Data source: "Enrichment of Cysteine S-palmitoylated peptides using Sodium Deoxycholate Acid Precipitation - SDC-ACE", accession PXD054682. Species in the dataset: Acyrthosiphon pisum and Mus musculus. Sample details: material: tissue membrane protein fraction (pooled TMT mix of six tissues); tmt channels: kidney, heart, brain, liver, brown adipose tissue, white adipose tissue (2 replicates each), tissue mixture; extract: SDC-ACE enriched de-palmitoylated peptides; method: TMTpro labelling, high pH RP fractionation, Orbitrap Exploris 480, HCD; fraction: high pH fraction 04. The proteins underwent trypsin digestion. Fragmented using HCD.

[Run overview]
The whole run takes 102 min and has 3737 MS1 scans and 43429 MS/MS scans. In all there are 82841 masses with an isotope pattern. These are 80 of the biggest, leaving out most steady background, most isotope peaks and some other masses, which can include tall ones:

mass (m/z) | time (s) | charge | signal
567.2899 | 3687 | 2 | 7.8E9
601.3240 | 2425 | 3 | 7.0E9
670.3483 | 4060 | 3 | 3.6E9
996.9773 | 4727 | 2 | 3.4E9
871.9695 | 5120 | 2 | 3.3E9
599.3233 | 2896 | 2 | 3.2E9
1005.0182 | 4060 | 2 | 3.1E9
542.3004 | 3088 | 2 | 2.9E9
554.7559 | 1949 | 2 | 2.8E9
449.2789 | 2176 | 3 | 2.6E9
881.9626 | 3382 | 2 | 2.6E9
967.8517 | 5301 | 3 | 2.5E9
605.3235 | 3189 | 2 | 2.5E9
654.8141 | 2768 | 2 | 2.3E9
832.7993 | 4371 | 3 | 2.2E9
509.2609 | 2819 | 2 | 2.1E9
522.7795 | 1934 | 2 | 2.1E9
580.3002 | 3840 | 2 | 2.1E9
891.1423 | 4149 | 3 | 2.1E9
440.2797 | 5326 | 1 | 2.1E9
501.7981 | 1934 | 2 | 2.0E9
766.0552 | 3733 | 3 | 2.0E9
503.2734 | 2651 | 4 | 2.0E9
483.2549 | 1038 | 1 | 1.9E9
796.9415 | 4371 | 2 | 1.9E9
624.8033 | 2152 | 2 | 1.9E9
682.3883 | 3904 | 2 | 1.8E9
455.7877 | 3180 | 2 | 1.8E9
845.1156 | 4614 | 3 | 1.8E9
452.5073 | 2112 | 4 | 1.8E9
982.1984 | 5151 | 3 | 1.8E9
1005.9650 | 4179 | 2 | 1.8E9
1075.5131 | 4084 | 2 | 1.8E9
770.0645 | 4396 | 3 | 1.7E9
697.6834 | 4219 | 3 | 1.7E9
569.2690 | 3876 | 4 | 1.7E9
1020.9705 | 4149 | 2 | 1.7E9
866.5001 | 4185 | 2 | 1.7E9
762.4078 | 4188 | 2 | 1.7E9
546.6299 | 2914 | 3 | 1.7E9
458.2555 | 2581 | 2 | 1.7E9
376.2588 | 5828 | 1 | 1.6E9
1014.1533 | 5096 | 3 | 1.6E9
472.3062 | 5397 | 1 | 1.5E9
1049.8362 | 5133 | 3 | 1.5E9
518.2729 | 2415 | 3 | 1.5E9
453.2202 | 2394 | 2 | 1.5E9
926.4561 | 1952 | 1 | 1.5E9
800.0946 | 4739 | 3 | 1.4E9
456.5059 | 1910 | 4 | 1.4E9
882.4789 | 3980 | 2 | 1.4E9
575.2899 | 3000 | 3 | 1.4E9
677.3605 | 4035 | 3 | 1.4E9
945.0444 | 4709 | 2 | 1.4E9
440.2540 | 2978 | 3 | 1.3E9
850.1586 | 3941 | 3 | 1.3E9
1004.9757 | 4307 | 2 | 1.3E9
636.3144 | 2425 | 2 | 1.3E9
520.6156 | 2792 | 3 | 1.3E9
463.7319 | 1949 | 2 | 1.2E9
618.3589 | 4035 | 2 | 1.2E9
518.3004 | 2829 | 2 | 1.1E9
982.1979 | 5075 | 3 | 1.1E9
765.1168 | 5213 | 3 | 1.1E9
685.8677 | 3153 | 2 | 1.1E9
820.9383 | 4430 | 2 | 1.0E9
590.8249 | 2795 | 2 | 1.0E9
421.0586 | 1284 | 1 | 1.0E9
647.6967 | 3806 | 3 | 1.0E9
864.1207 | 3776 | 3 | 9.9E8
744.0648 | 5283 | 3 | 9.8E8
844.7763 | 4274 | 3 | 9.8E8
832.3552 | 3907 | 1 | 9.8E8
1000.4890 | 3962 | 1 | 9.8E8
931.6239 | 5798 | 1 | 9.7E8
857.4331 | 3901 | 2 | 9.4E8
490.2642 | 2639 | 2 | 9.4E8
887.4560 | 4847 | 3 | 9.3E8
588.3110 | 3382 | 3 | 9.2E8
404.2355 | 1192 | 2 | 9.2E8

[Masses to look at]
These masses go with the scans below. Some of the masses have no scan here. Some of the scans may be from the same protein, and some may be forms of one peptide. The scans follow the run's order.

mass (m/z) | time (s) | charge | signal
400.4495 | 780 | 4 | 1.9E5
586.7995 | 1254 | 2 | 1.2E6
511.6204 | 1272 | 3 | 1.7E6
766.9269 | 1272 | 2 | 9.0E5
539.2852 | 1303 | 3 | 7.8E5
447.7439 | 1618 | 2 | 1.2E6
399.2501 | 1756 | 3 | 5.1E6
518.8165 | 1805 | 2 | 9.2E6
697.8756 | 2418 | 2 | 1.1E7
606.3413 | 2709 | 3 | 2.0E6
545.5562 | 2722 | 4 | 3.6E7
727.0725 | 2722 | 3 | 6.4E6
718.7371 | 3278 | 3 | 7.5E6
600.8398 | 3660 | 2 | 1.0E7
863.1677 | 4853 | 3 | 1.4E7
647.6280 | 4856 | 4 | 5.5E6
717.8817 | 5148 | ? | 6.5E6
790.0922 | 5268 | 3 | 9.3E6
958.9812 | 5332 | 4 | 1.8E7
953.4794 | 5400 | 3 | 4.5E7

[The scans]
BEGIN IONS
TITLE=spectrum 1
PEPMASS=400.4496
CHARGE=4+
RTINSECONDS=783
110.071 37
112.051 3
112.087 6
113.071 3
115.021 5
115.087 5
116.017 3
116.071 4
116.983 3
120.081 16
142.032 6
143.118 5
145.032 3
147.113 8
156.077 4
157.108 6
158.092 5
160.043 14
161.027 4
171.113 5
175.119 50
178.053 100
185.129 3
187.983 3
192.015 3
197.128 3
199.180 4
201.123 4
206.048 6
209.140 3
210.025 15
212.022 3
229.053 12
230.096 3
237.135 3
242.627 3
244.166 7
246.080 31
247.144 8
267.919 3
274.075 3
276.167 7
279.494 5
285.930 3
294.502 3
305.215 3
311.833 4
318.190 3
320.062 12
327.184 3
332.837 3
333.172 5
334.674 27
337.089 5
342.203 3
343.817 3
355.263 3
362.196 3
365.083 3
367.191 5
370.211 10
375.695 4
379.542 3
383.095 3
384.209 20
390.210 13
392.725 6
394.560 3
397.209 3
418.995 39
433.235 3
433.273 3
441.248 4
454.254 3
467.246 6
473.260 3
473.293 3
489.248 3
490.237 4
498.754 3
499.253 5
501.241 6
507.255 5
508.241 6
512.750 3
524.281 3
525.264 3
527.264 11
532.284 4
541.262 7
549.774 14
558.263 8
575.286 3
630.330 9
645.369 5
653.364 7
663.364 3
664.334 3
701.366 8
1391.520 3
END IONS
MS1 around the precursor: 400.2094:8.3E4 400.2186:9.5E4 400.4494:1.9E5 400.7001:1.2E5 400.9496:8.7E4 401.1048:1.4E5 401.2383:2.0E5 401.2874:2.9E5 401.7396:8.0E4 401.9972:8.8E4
Best candidate: MRSHRVPC[+57.0215]GQNTR
ID confidence: 99%
Runners-up: none found
Fragment ions: imm H = 110.071; imm R-17 = 112.087; y(1)-18 = 157.108; y(1)-17 = 158.092; y(1) = 175.119; y(2) = 276.167; b(5)^2+ = 334.674; b(6)-17^2+ = 375.695; b(6)^2+ = 384.209; y(3) = 390.210; y(4)-17 = 501.241; b(8)^2+ = 512.750; b(9)^2+ = 541.262; y(5)-17 = 558.263; y(5) = 575.286

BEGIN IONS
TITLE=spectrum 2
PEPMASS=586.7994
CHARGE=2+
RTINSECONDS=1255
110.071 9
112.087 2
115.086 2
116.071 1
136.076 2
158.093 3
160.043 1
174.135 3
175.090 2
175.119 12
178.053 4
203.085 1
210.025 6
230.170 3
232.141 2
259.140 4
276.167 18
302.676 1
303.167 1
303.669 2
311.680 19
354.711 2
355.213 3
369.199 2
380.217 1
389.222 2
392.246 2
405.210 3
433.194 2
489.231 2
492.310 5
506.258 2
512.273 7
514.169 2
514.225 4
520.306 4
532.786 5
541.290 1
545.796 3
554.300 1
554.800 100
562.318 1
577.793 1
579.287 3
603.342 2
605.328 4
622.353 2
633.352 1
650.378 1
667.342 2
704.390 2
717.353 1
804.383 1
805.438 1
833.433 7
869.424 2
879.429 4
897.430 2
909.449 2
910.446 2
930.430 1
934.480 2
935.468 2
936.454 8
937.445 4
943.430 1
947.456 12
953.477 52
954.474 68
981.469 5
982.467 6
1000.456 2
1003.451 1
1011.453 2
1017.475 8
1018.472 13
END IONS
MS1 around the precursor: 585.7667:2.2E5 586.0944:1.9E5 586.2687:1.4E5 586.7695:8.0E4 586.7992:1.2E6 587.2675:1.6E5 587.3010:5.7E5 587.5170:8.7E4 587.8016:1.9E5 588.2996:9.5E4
Best candidate: [+304.2071]-SQM[+15.9949]TETR
ID confidence: 90%
Runners-up: none found
Fragment ions: imm R-17 = 112.087; y(1)-17 = 158.093; y(1) = 175.119; y(2)-17 = 259.140; y(2) = 276.167; b(1) = 392.246; y(3) = 405.210; y(4)-17 = 489.231; a(2) = 492.310; y(4) = 506.258; b(2) = 520.306; precursor-64^2+ = 554.800; precursor-18^2+ = 577.793; b(3)-64 = 603.342; b(3) = 667.342; b(4)-64 = 704.390; y(6)-64 = 717.353; b(5)-64 = 833.433; b(5)-18 = 879.429; b(5) = 897.430; b(6)-64 = 934.480

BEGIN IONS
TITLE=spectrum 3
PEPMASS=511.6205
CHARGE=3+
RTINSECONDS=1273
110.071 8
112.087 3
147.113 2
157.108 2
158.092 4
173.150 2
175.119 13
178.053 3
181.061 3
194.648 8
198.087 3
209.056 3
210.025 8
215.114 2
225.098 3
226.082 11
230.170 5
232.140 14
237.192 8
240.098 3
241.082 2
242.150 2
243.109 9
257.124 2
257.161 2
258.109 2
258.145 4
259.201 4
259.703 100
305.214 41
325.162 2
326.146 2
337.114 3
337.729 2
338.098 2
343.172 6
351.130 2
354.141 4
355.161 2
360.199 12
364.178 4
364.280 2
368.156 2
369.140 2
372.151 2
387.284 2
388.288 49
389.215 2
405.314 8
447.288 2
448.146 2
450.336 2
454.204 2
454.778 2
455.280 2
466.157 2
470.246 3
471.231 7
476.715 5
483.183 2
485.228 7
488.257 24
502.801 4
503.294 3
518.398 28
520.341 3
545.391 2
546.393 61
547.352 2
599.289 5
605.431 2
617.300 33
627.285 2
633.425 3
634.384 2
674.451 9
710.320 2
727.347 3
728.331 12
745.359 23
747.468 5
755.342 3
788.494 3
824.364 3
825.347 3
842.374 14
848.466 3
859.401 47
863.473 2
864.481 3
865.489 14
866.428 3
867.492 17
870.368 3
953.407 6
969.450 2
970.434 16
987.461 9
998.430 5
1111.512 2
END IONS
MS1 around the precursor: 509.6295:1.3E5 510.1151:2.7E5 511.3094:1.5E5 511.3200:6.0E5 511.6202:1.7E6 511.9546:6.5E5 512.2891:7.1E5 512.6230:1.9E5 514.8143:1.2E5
Best candidate: K[+304.2071]IQNQEQQGR
ID confidence: 98%
Runners-up: none found
Fragment ions: imm R-17 = 112.087; y(1)-18 = 157.108; y(1)-17 = 158.092; y(1) = 175.119; y(2)-17 = 215.114; y(2) = 232.140; internal QE-18 = 240.098; internal IQ = 242.150; internal QN = 243.109; internal QQ = 257.124; internal QE = 258.109; whole tag = 305.214; b(3)^2+ = 337.729; y(3)-17 = 343.172; internal NQE-18 = 354.141; y(3) = 360.199; y(6)-18^2+ = 364.178; internal NQE = 372.151; a(1) = 405.314; y(4)-18 = 470.246; y(4)-17 = 471.231; y(8)-18^2+ = 485.228; y(4) = 488.257; a(2) = 518.398; b(2) = 546.393; y(5)-18 = 599.289; y(5) = 617.300; b(3) = 674.451; y(6)-18 = 727.347; y(6)-17 = 728.331; y(6) = 745.359; b(4) = 788.494; y(7)-17 = 842.374; y(7) = 859.401; y(8)-18 = 969.450; y(8)-17 = 970.434; y(8) = 987.461

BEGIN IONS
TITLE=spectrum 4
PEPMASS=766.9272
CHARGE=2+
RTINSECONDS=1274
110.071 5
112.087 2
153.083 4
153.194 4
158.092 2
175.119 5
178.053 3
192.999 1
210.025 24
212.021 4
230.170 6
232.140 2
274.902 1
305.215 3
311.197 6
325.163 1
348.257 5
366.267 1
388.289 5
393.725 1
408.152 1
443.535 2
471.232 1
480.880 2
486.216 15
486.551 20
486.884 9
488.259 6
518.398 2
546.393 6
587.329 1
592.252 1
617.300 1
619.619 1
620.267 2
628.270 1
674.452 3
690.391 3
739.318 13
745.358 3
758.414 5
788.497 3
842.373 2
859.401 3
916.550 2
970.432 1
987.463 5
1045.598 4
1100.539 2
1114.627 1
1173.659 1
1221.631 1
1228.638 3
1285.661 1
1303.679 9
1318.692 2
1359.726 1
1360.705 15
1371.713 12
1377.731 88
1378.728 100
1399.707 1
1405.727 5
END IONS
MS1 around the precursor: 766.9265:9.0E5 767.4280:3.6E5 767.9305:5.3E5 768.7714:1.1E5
The same neutral mass as scan 3, in a different charge state and at about the same time. The peaks in common include scan 3's b(4), y(1), y(2), y(4), y(5), y(6), y(7) and y(8).
Best candidate: K[+304.2071]IQNQEQQGR
ID confidence: 80%
Runners-up: [+304.2071]-KIQNQEQQGR, 5%
Positional isomers that this scan does not fully resolve.
Fragment ions under the best match: imm R-17 = 112.087; y(1)-17 = 158.092; y(1) = 175.119; y(2) = 232.140; whole tag = 305.215; y(4)-17 = 471.232; y(4) = 488.259; a(2) = 518.398; b(2) = 546.393; b(7)^2+ = 587.329; y(5) = 617.300; b(3) = 674.452; y(6) = 745.358; precursor-17^2+ = 758.414; b(4) = 788.497; y(7)-17 = 842.373; y(7) = 859.401; b(5) = 916.550; y(8)-17 = 970.432; y(8) = 987.463; b(6) = 1045.598; y(9) = 1100.539; b(7) = 1173.659

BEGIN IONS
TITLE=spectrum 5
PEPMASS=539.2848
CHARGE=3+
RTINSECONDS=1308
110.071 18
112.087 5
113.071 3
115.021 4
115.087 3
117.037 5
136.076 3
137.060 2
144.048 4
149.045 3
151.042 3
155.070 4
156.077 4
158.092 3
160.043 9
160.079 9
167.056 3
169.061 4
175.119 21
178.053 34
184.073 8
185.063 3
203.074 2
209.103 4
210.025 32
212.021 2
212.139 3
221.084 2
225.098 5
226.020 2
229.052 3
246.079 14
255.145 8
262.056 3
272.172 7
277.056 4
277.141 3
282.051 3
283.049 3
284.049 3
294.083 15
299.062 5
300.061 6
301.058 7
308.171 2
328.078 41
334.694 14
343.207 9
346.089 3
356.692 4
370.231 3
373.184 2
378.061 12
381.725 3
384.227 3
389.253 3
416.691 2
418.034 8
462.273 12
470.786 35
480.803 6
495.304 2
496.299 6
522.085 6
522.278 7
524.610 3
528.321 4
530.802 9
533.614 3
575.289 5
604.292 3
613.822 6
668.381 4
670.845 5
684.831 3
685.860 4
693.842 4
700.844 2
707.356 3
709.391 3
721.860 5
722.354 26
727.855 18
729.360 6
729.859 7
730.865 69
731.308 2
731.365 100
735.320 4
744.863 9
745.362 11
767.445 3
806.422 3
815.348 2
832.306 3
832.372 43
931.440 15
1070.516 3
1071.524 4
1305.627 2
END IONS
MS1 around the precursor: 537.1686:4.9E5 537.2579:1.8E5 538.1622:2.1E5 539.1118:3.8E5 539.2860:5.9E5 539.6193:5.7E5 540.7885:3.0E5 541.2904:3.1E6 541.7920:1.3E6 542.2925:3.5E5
Against scan 1, the neutral mass is about 17.06 Da heavier. Recurring here: scan 1's y(1) and y(5). Shifted by that mass, divided by the ion's charge: that scan's b(5)^2+ to 343.207 (b(3)^2+ here).
Best candidate: [+304.2071]-SHRVPC[+57.0215]GQNTR
ID confidence: 99%
Runners-up: none found
Fragment ions: imm H = 110.071; imm R-17 = 112.087; y(1)-17 = 158.092; y(1) = 175.119; b(3)-17^2+ = 334.694; b(3)^2+ = 343.207; y(3)-17 = 373.184; b(4)-17^2+ = 384.227; y(7)^2+ = 416.691; precursor-17^3+ = 533.614; y(5) = 575.289; y(10)-17^2+ = 604.292; b(8)^2+ = 613.822; b(3)-17 = 668.381; b(9)^2+ = 670.845; y(6) = 735.320; b(4)-17 = 767.445; y(7)-17 = 815.348; y(7) = 832.372; y(8) = 931.440; y(9)-17 = 1070.516; y(9)-17 isotope = 1071.524

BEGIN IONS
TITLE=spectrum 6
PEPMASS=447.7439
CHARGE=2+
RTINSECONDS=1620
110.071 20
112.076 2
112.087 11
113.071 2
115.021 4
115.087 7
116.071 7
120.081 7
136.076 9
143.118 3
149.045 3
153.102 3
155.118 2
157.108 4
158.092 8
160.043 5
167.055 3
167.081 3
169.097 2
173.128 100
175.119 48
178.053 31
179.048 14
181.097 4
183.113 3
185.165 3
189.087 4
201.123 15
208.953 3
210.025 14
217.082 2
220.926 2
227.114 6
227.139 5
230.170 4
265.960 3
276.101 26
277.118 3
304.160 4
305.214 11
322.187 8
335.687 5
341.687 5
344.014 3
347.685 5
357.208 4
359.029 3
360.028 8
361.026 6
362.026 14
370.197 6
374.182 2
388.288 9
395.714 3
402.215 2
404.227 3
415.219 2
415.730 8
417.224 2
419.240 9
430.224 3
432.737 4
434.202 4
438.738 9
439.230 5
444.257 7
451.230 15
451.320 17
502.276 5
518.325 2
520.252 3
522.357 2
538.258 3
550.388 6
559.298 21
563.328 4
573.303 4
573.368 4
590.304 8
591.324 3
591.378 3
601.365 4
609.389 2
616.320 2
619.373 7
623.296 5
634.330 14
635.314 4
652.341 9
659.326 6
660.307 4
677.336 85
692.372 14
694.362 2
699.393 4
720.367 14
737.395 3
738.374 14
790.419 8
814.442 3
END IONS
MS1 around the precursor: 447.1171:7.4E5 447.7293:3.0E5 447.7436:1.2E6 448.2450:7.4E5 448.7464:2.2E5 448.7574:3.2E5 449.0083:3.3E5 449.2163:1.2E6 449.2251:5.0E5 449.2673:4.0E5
Best candidate: SLSRFER
ID confidence: 90%
Runners-up: none found
Fragment ions: imm R-17 = 112.087; imm F = 120.081; y(1)-18 = 157.108; y(1)-17 = 158.092; a(2) = 173.128; y(1) = 175.119; b(2)-18 = 183.113; b(2) = 201.123; internal FE = 277.118; y(2) = 304.160; y(5)^2+ = 347.685; y(6)-17^2+ = 395.714; y(6)^2+ = 404.227; y(3)-17 = 434.202; precursor-18^2+ = 438.738; precursor-17^2+ = 439.230; b(4) = 444.257; y(3) = 451.230; internal SRFE = 520.252; a(5) = 563.328; y(4)-17 = 590.304; b(5) = 591.324; y(5)-17 = 677.336; a(6) = 692.372; y(5) = 694.362; b(6) = 720.367; y(6)-17 = 790.419

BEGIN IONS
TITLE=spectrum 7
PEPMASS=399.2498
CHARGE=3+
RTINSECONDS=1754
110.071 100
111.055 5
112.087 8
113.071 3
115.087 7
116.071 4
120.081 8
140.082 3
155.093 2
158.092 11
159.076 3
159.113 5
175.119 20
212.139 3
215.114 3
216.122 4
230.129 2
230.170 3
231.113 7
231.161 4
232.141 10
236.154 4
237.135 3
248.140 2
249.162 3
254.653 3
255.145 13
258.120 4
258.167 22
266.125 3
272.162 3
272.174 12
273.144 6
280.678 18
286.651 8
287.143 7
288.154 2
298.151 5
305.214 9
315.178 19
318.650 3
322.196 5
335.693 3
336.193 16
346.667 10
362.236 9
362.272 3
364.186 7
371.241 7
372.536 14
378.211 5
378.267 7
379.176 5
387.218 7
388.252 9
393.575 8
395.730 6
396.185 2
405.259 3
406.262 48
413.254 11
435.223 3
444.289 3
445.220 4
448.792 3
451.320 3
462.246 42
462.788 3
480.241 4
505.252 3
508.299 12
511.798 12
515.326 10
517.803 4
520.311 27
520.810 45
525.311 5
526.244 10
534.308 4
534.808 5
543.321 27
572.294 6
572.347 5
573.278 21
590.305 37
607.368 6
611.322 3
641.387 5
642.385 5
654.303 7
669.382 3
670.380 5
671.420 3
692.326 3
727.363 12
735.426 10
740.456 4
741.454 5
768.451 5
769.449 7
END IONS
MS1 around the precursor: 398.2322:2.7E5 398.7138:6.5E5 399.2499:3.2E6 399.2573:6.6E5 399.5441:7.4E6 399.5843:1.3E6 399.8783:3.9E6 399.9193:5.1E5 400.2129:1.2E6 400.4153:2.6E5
Best candidate: [+304.2071]-RVQHVPR
ID confidence: 95%
Runners-up: none found
Fragment ions: imm H = 110.071; imm R-17 = 112.087; y(1)-17 = 158.092; y(1) = 175.119; b(1)^2+ = 231.161; y(4)^2+ = 254.653; y(2)-17 = 255.145; y(2) = 272.174; whole tag = 305.214; y(3) = 371.241; precursor-17^3+ = 393.575; b(4)^2+ = 413.254; internal QHVP = 462.246; b(5)^2+ = 462.788; y(4) = 508.299; b(3)-17 = 671.420; y(6) = 735.426

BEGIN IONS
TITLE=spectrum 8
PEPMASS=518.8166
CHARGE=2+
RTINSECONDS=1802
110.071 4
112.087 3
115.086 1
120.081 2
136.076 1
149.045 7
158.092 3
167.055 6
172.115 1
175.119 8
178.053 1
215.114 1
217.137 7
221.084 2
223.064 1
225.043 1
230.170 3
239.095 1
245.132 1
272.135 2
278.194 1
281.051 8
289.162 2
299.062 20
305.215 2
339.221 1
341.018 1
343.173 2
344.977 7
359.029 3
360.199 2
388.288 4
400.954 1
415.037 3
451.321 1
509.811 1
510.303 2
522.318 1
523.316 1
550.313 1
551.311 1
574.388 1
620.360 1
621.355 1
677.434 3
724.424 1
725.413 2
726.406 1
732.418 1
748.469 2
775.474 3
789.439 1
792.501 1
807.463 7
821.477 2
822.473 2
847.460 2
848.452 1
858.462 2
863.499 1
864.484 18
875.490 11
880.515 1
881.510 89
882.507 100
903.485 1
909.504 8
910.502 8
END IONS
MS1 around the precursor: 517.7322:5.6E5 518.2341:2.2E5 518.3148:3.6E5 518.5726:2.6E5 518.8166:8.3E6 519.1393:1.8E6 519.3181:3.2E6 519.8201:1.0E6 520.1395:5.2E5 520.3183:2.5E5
Best candidate: MLK[+304.2071]AGGR
ID confidence: 50%
Runners-up: none of these, 50%
Fragment ions: imm R-17 = 112.087; y(1)-17 = 158.092; y(1) = 175.119; y(2)-17 = 215.114; a(2) = 217.137; b(2) = 245.132; y(3)-17 = 272.135; y(3) = 289.162; whole tag = 305.215; y(4)-17 = 343.173; y(4) = 360.199; precursor-18^2+ = 509.811; precursor-17^2+ = 510.303; b(3) = 677.434; b(4) = 748.469; y(5)-17 = 775.474; y(5) = 792.501

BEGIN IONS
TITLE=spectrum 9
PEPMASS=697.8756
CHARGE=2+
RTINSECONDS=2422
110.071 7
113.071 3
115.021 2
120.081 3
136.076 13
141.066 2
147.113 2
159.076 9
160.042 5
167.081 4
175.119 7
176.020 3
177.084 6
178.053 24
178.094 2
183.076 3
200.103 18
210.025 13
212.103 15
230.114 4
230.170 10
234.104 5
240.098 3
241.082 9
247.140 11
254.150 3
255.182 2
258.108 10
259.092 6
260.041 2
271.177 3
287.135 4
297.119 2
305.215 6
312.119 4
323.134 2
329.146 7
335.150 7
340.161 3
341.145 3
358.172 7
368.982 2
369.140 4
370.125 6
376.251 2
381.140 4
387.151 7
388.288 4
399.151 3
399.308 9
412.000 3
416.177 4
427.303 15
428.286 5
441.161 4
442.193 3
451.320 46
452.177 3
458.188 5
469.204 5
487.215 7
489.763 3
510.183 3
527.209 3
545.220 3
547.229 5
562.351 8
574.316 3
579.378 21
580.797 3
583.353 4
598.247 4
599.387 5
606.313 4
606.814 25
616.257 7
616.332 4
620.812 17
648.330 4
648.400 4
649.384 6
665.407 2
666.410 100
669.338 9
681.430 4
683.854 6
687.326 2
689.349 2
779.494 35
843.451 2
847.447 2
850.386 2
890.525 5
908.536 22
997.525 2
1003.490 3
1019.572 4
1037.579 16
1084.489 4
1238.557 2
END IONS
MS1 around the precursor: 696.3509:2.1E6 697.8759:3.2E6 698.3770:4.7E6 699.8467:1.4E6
Best candidate: ASAQEEISQK[+304.2071]
ID confidence: 99%
Runners-up: none found
Fragment ions: b(2)-18 = 141.066; b(2) = 159.076; internal AQ = 200.103; b(3)-18 = 212.103; b(3) = 230.114; internal QE-18 = 240.098; internal EE-18 = 241.082; internal QE = 258.108; internal EE = 259.092; internal SAQ = 287.135; whole tag = 305.215; internal AQE = 329.146; b(4)-18 = 340.161; b(4)-17 = 341.145; b(4) = 358.172; internal QEE-18 = 369.140; internal QEE = 387.151; internal SAQE = 416.177; y(1) = 451.320; internal AQEE = 458.188; b(5)-18 = 469.204; b(5) = 487.215; y(2)-17 = 562.351; y(7)-18^2+ = 574.316; y(2) = 579.378; b(6)-18 = 598.247; b(6) = 616.257; y(3)-18 = 648.400; y(3)-17 = 649.384; y(3) = 666.410; y(4) = 779.494; y(5)-18 = 890.525; y(5) = 908.536; y(6)-18 = 1019.572; y(6) = 1037.579

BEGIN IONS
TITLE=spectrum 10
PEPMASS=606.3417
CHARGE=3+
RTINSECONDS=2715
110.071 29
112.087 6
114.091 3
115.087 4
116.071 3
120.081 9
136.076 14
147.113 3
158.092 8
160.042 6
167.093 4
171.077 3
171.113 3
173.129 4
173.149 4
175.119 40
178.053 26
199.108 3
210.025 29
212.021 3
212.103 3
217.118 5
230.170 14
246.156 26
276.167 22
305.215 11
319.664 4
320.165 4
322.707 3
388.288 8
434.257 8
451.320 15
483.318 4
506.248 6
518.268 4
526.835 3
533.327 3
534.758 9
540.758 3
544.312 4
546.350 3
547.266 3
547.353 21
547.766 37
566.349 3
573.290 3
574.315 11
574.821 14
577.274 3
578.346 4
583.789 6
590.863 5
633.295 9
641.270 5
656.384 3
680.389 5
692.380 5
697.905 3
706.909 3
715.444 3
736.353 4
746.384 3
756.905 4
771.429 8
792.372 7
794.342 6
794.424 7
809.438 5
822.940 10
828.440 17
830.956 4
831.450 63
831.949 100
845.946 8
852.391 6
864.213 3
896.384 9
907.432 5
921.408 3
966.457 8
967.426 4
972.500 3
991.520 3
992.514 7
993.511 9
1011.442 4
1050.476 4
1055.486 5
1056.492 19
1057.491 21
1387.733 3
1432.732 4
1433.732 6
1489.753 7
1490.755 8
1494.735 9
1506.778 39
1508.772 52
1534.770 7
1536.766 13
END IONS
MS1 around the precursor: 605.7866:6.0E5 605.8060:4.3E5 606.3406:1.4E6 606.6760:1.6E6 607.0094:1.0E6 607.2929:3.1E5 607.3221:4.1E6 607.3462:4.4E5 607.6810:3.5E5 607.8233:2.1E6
Best candidate: [+304.2071]-EVK[+304.2071]SQMTETR
ID confidence: 90%
Runners-up: none found
Fragment ions: imm R-17 = 112.087; y(1)-17 = 158.092; y(1) = 175.119; y(2) = 276.167; whole tag = 305.215; b(1) = 434.257; b(3)^2+ = 483.318; b(4)^2+ = 526.835; b(2) = 533.327; b(5)^2+ = 590.863; b(6)^2+ = 656.384; y(9)^2+ = 692.380; b(7)-18^2+ = 697.905; b(7)^2+ = 706.909; b(8)^2+ = 771.429; y(7) = 852.391

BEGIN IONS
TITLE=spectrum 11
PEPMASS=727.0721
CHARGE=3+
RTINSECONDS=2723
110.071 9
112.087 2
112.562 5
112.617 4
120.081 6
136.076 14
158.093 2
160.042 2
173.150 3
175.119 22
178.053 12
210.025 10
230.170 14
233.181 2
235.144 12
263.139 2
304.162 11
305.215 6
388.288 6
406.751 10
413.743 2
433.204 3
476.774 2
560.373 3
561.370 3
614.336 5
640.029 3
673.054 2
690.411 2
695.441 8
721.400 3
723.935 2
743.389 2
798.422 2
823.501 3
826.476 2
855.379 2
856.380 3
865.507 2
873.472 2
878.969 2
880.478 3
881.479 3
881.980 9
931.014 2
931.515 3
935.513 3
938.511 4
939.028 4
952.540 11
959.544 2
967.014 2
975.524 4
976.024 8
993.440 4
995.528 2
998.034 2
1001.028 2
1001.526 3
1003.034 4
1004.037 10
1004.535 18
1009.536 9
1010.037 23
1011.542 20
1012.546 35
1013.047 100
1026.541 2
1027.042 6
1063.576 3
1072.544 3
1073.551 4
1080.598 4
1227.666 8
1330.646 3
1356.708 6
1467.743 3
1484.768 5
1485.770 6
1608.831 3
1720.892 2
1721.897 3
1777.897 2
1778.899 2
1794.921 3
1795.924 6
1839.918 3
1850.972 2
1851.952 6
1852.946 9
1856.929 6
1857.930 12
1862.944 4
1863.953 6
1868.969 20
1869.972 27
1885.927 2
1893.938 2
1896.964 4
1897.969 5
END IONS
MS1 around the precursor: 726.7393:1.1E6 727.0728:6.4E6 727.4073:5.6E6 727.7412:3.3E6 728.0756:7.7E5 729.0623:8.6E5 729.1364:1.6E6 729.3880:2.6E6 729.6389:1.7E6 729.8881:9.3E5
Best candidate: YVK[+304.2071]QEFQSK[+304.2071]EER
ID confidence: 99%
Runners-up: none found
Fragment ions: imm R-17 = 112.087; imm F = 120.081; imm Y = 136.076; y(1)-17 = 158.093; y(1) = 175.119; a(2) = 235.144; b(2) = 263.139; y(2) = 304.162; whole tag = 305.215; y(3) = 433.204; b(5)^2+ = 476.774; b(7)^2+ = 614.336; internal K[+304.2071]QE = 690.411; b(3) = 695.441; precursor-17^3+ = 721.400; b(4) = 823.501; y(4) = 865.507; b(5)-17 = 935.513; b(5) = 952.540; y(6)-17 = 1063.576; y(6) = 1080.598; b(7) = 1227.666; y(8) = 1356.708; y(9)-17 = 1467.743; y(9) = 1484.768; y(9) isotope = 1485.770

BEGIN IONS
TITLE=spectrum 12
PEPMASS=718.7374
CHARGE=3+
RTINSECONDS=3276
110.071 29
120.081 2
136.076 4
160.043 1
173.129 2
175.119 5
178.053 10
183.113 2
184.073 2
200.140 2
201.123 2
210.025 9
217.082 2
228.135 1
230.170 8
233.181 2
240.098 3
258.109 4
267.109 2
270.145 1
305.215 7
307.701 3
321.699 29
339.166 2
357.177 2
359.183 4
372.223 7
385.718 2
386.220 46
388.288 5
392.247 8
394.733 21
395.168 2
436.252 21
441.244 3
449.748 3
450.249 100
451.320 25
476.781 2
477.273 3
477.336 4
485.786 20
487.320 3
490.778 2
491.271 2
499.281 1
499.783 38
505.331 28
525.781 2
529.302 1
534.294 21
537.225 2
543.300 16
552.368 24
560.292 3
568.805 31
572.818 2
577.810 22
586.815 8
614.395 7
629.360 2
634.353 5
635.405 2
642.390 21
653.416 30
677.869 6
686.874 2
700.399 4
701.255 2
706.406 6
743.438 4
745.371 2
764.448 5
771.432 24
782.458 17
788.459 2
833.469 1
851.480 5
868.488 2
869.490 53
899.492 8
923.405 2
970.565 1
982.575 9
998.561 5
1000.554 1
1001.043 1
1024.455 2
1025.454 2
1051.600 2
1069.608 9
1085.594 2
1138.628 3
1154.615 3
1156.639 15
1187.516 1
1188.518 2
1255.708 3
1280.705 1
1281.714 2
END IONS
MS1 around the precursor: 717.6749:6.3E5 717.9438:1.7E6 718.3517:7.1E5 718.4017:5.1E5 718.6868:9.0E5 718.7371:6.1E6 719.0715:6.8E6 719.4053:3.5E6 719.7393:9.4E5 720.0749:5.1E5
Best candidate: [+304.2071]-SIHEQVSSISETTK[+304.2071]
ID confidence: 99%
Runners-up: none found
Fragment ions: imm H = 110.071; internal SI-28 = 173.129; internal SI-18 = 183.113; internal QV-28 = 200.140; internal SI = 201.123; internal SE = 217.082; internal QV = 228.135; internal EQ-18 = 240.098; internal EQ = 258.109; internal HE = 267.109; whole tag = 305.215; b(3)^2+ = 321.699; internal EQV-18 = 339.166; internal EQV = 357.177; b(4)^2+ = 386.220; b(1) = 392.247; internal HEQ = 395.168; b(5)-18^2+ = 441.244; b(5)^2+ = 450.249; y(1) = 451.320; a(2) = 477.336; b(2)-18 = 487.320; b(6)-18^2+ = 490.778; b(6)-17^2+ = 491.271; b(6)^2+ = 499.783; b(2) = 505.331; b(7)-18^2+ = 534.294; b(7)^2+ = 543.300; y(2) = 552.368; b(8)-18^2+ = 577.810; b(8)^2+ = 586.815; a(3) = 614.395; b(9)-18^2+ = 634.353; y(3)-18 = 635.405; b(3) = 642.390; y(3) = 653.416; b(10)-18^2+ = 677.869; b(10)^2+ = 686.874; a(4) = 743.438; y(4)-18 = 764.448; b(4) = 771.432; y(4) = 782.458; y(5)-18 = 851.480; y(5) = 869.490; b(5) = 899.492; a(6) = 970.565; y(6) = 982.575; b(6) = 998.561; y(7)-18 = 1051.600; y(7) = 1069.608; b(7) = 1085.594; y(8)-18 = 1138.628; b(8)-18 = 1154.615; y(8) = 1156.639; y(9) = 1255.708

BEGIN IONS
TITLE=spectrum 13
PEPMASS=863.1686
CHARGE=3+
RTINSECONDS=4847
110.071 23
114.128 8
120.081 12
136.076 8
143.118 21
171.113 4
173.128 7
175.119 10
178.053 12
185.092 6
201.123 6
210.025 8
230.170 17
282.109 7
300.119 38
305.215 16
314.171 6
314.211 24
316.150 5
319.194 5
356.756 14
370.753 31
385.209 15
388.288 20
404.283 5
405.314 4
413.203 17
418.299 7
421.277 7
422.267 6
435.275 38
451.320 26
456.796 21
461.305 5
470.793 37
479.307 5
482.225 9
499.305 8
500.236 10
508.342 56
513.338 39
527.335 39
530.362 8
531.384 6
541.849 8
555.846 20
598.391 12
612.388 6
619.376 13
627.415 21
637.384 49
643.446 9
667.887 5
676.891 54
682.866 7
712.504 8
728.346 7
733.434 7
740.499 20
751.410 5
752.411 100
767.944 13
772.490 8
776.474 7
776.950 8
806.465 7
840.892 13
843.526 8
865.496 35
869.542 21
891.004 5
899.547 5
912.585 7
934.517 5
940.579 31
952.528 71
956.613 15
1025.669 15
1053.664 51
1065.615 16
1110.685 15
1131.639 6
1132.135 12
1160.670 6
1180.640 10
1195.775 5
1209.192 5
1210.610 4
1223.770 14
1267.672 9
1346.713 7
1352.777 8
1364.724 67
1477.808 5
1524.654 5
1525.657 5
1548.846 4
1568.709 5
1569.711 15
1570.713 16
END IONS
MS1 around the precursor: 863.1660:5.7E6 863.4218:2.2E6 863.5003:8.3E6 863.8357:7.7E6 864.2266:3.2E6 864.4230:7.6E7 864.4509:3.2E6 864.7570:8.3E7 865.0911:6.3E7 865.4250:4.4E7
Best candidate: GIPPK[+304.2071]IEALPSDISIDEGK[+304.2071]
ID confidence: 99%
Runners-up: none found
Fragment ions: a(2) = 143.118; b(2) = 171.113; internal PSD-18 = 282.109; internal PSD = 300.119; whole tag = 305.215; internal IEA = 314.171; internal SDI = 316.150; y(3)^2+ = 319.194; internal LPSD = 413.203; y(1) = 451.320; internal PSDIS = 500.236; y(2) = 508.342; b(8)^2+ = 555.846; b(9)^2+ = 612.388; y(3)-18 = 619.376; internal PPK[+304.2071] = 627.415; y(3) = 637.384; internal PK[+304.2071]I = 643.446; y(10)^2+ = 682.866; internal IPPK[+304.2071] = 740.499; y(4) = 752.411; internal PK[+304.2071]IE = 772.490; y(17)^3+ = 806.465; internal PK[+304.2071]IEA = 843.526; y(5) = 865.496; internal PPK[+304.2071]IE = 869.542; y(6)-18 = 934.517; internal PPK[+304.2071]IEA = 940.579; y(6) = 952.528; internal PK[+304.2071]IEAL = 956.613; y(7) = 1065.615; b(8) = 1110.685; y(16)^2+ = 1160.670; y(8) = 1180.640; a(9) = 1195.775; y(17)^2+ = 1209.192; b(9) = 1223.770; y(9) = 1267.672; y(10)-18 = 1346.713; y(10) = 1364.724; y(11) = 1477.808; y(12) = 1548.846

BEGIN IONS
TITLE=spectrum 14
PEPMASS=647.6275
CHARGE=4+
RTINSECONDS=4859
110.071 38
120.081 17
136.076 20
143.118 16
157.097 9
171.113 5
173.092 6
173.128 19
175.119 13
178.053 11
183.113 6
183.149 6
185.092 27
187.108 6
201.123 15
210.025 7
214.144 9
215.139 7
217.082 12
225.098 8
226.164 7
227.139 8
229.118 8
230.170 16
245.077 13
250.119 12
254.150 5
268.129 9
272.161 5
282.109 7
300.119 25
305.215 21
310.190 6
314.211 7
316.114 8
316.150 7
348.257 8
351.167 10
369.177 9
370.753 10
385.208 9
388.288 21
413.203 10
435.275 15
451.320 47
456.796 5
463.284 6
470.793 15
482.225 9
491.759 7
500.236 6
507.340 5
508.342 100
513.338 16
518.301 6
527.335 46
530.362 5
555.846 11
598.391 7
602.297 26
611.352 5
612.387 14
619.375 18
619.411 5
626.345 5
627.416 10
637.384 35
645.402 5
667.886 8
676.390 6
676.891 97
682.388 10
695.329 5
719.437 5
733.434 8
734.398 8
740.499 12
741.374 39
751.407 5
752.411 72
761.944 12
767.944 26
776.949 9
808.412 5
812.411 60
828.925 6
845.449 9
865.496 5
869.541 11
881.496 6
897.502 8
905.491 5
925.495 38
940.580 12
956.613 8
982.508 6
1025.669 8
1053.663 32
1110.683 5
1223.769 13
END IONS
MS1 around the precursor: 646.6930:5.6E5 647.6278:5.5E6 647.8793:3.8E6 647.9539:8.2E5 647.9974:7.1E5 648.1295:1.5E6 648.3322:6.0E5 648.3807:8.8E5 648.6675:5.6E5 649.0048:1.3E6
The same neutral mass as scan 13, in a different charge state and at about the same time. The peaks in common include scan 13's b(8)^2+, b(9), b(9)^2+, y(1), y(2), y(3), y(4) and y(5).
Best candidate: GIPPK[+304.2071]IEALPSDISIDEGK[+304.2071]
ID confidence: 99%
Runners-up: none found
Fragment ions: a(2) = 143.118; b(2) = 171.113; y(1)^2+ = 226.164; internal PSD-18 = 282.109; internal PSD = 300.119; whole tag = 305.215; y(3)-18^2+ = 310.190; internal SDI = 316.150; internal LPSD = 413.203; y(1) = 451.320; internal PSDIS = 500.236; y(2) = 508.342; b(8)^2+ = 555.846; b(9)^2+ = 612.387; y(3)-18 = 619.375; internal PPK[+304.2071] = 627.416; y(3) = 637.384; y(4)-18 = 734.398; internal IPPK[+304.2071] = 740.499; y(4) = 752.411; b(12)^2+ = 761.944; y(5) = 865.496; internal PPK[+304.2071]IE = 869.541; internal PPK[+304.2071]IEA = 940.580; internal PK[+304.2071]IEAL = 956.613; b(8) = 1110.683; b(9) = 1223.769

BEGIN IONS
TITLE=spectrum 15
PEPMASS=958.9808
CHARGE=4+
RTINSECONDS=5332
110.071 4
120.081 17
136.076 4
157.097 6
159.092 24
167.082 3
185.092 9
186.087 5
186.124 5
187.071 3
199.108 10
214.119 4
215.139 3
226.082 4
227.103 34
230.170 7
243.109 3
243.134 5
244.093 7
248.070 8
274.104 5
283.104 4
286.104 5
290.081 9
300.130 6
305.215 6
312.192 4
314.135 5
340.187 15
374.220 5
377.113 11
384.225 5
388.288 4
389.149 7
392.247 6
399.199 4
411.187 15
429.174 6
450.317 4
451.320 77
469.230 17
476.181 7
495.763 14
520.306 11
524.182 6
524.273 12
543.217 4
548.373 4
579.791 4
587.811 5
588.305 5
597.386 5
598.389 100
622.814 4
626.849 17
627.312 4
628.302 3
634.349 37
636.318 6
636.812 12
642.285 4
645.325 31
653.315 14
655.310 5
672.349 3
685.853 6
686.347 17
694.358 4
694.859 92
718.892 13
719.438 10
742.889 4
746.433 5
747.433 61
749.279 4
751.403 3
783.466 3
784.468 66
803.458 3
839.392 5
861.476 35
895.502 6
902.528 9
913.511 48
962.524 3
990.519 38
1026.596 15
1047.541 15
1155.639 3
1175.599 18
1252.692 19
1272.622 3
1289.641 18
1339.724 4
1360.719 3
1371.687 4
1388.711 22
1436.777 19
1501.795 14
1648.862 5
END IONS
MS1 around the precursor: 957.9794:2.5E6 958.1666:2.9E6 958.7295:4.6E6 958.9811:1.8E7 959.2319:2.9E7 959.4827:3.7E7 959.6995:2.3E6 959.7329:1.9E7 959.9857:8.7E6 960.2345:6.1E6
Best candidate: [+304.2071]-SQNINEGQNVLFSC[+57.0215]EVSGEPSPEIEWFK[+304.2071]
ID confidence: 99%
Runners-up: none found
Fragment ions: imm F = 120.081; internal PS-28 = 157.097; imm W = 159.092; internal PS-18 = 167.082; internal PS = 185.092; internal GQ = 186.087; internal NV-28 = 186.124; internal EG = 187.071; internal EP-28 = 199.108; internal NV = 214.119; internal EI-28 = 215.139; internal NE-18 = 226.082; internal EP = 227.103; internal QN = 243.109; internal EI = 243.134; internal NE = 244.093; internal SC[+57.0215] = 248.070; internal SGE = 274.104; internal C[+57.0215]E = 290.081; internal GQN = 300.130; whole tag = 305.215; internal EPS = 314.135; internal PEI = 340.187; internal SC[+57.0215]E = 377.113; y(3)-17^2+ = 384.225; internal C[+57.0215]EV = 389.149; b(1) = 392.247; internal GQNV = 399.199; internal EPSP = 411.187; internal NEGQ = 429.174; y(1) = 451.320; internal PEIE = 469.230; internal SC[+57.0215]EV = 476.181; b(2) = 520.306; internal FSC[+57.0215]E = 524.182; internal PSPEI = 524.273; y(2) = 598.389; y(7)^2+ = 626.849; b(3) = 634.349; internal PSPEIE = 653.315; internal PEIEW = 655.310; y(9)^2+ = 718.892; a(4) = 719.438; b(4) = 747.433; y(3) = 784.468; b(5) = 861.476; y(4)-18 = 895.502; y(4) = 913.511; a(6) = 962.524; b(6) = 990.519; y(5) = 1026.596; b(7) = 1047.541; y(6) = 1155.639; b(8) = 1175.599; y(7) = 1252.692; b(9) = 1289.641; y(8) = 1339.724; a(10) = 1360.719; b(10)-17 = 1371.687; b(10) = 1388.711; y(9) = 1436.777; b(11) = 1501.795; b(12) = 1648.862

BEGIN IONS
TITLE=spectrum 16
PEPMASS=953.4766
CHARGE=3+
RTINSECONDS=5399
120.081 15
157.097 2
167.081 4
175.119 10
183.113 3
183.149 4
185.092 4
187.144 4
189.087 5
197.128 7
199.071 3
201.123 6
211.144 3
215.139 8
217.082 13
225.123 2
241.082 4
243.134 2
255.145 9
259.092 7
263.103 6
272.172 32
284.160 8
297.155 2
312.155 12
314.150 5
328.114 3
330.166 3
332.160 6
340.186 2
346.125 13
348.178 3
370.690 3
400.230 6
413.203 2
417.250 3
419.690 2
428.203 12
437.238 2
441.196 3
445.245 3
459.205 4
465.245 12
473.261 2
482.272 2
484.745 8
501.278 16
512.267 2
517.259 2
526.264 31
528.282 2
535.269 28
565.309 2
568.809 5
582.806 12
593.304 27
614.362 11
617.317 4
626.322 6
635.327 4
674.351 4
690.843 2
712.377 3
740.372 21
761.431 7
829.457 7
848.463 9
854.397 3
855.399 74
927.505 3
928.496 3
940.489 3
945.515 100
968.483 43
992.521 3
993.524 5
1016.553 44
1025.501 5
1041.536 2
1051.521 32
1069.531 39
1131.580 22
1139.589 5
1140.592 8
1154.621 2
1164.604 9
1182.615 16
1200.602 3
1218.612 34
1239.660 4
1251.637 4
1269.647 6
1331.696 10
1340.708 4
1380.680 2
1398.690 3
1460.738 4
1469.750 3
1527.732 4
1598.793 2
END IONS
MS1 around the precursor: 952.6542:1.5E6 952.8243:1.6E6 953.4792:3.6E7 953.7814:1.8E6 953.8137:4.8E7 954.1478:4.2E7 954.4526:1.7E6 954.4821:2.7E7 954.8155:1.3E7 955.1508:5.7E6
Best candidate: [+304.2071]-C[+57.0215]QFDLTLSEELSDAPSFITQPR
ID confidence: 99%
Runners-up: none found
Fragment ions: imm F = 120.081; internal PS-28 = 157.097; internal PS-18 = 167.081; y(1) = 175.119; internal LS-18 = 183.113; internal PS = 185.092; internal LT-28 = 187.144; internal SE-28 = 189.087; internal LT-18 = 197.128; internal SE-18 = 199.071; internal LS = 201.123; internal LT = 215.139; internal SE = 217.082; internal EL-18 = 225.123; internal EE-18 = 241.082; internal EL = 243.134; y(2)-17 = 255.145; internal EE = 259.092; internal FD = 263.103; y(2) = 272.172; internal DLT-18 = 312.155; internal PSF-18 = 314.150; internal SEE-18 = 328.114; internal DLT = 330.166; internal PSF = 332.160; internal SEE = 346.125; y(3) = 400.230; internal PSFI = 445.245; b(1) = 465.245; y(8)^2+ = 473.261; y(4) = 501.278; a(2) = 565.309; b(2) = 593.304; y(5) = 614.362; internal PSFITQ = 674.351; a(3) = 712.377; b(3) = 740.372; y(6) = 761.431; y(7) = 848.463; b(4) = 855.399; y(8)-18 = 927.505; y(8)-17 = 928.496; a(5) = 940.489; y(8) = 945.515; b(5) = 968.483; y(9) = 1016.553; a(6) = 1041.536; b(6)-18 = 1051.521; b(6) = 1069.531; y(10) = 1131.580; a(7) = 1154.621; b(7)-18 = 1164.604; b(7) = 1182.615; y(11)-18 = 1200.602; y(11) = 1218.612; b(8)-18 = 1251.637; b(8) = 1269.647; y(12) = 1331.696; b(9)-18 = 1380.680; b(9) = 1398.690; y(13) = 1460.738; b(10) = 1527.732

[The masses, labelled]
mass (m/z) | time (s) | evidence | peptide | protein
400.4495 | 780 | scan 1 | MRSHRVPC[+57.0215]GQNTR | Ttn
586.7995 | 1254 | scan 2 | [+304.2071]-SQM[+15.9949]TETR | Ttn
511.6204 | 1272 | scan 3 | K[+304.2071]IQNQEQQGR | Ttn
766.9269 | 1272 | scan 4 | K[+304.2071]IQNQEQQGR (site uncertain) | Ttn
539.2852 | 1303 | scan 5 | [+304.2071]-SHRVPC[+57.0215]GQNTR | Ttn
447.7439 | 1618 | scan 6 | SLSRFER | Ttn
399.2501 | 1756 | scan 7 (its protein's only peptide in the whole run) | [+304.2071]-RVQHVPR | Phrf1 (rests on one peptide)
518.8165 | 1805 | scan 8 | MLK[+304.2071]AGGR (uncertain) | Ttn, if the peptide is right
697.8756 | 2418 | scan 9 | ASAQEEISQK[+304.2071] | Ttn
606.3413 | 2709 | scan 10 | [+304.2071]-EVK[+304.2071]SQMTETR | Ttn
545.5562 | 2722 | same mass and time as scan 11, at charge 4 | YVK[+304.2071]QEFQSK[+304.2071]EER | Ttn
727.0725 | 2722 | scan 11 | YVK[+304.2071]QEFQSK[+304.2071]EER | Ttn
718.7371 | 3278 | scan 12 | [+304.2071]-SIHEQVSSISETTK[+304.2071] | Ttn
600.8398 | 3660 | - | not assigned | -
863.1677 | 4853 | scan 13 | GIPPK[+304.2071]IEALPSDISIDEGK[+304.2071] | Ttn
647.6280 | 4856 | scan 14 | GIPPK[+304.2071]IEALPSDISIDEGK[+304.2071] | Ttn
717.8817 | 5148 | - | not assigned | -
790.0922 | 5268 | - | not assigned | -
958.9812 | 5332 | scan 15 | [+304.2071]-SQNINEGQNVLFSC[+57.0215]EVSGEPSPEIEWFK[+304.2071] | Ttn
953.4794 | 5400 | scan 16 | [+304.2071]-C[+57.0215]QFDLTLSEELSDAPSFITQPR | Ttn

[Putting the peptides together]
- Scans 1, 2, 3, 4, 5, 6, 9, 10, 11, 12, 13, 14, 15 and 16: 12 peptides of Titin (Ttn, A2ASS6). These scans cover residues 33678-33689, 34116-34122, 34169-34181, 34302-34311, 34602-34615, 34755-34764, 34909-34958, 35115-35133 and 35157-35166 of its 35213 residues. Scan 8 may belong here too.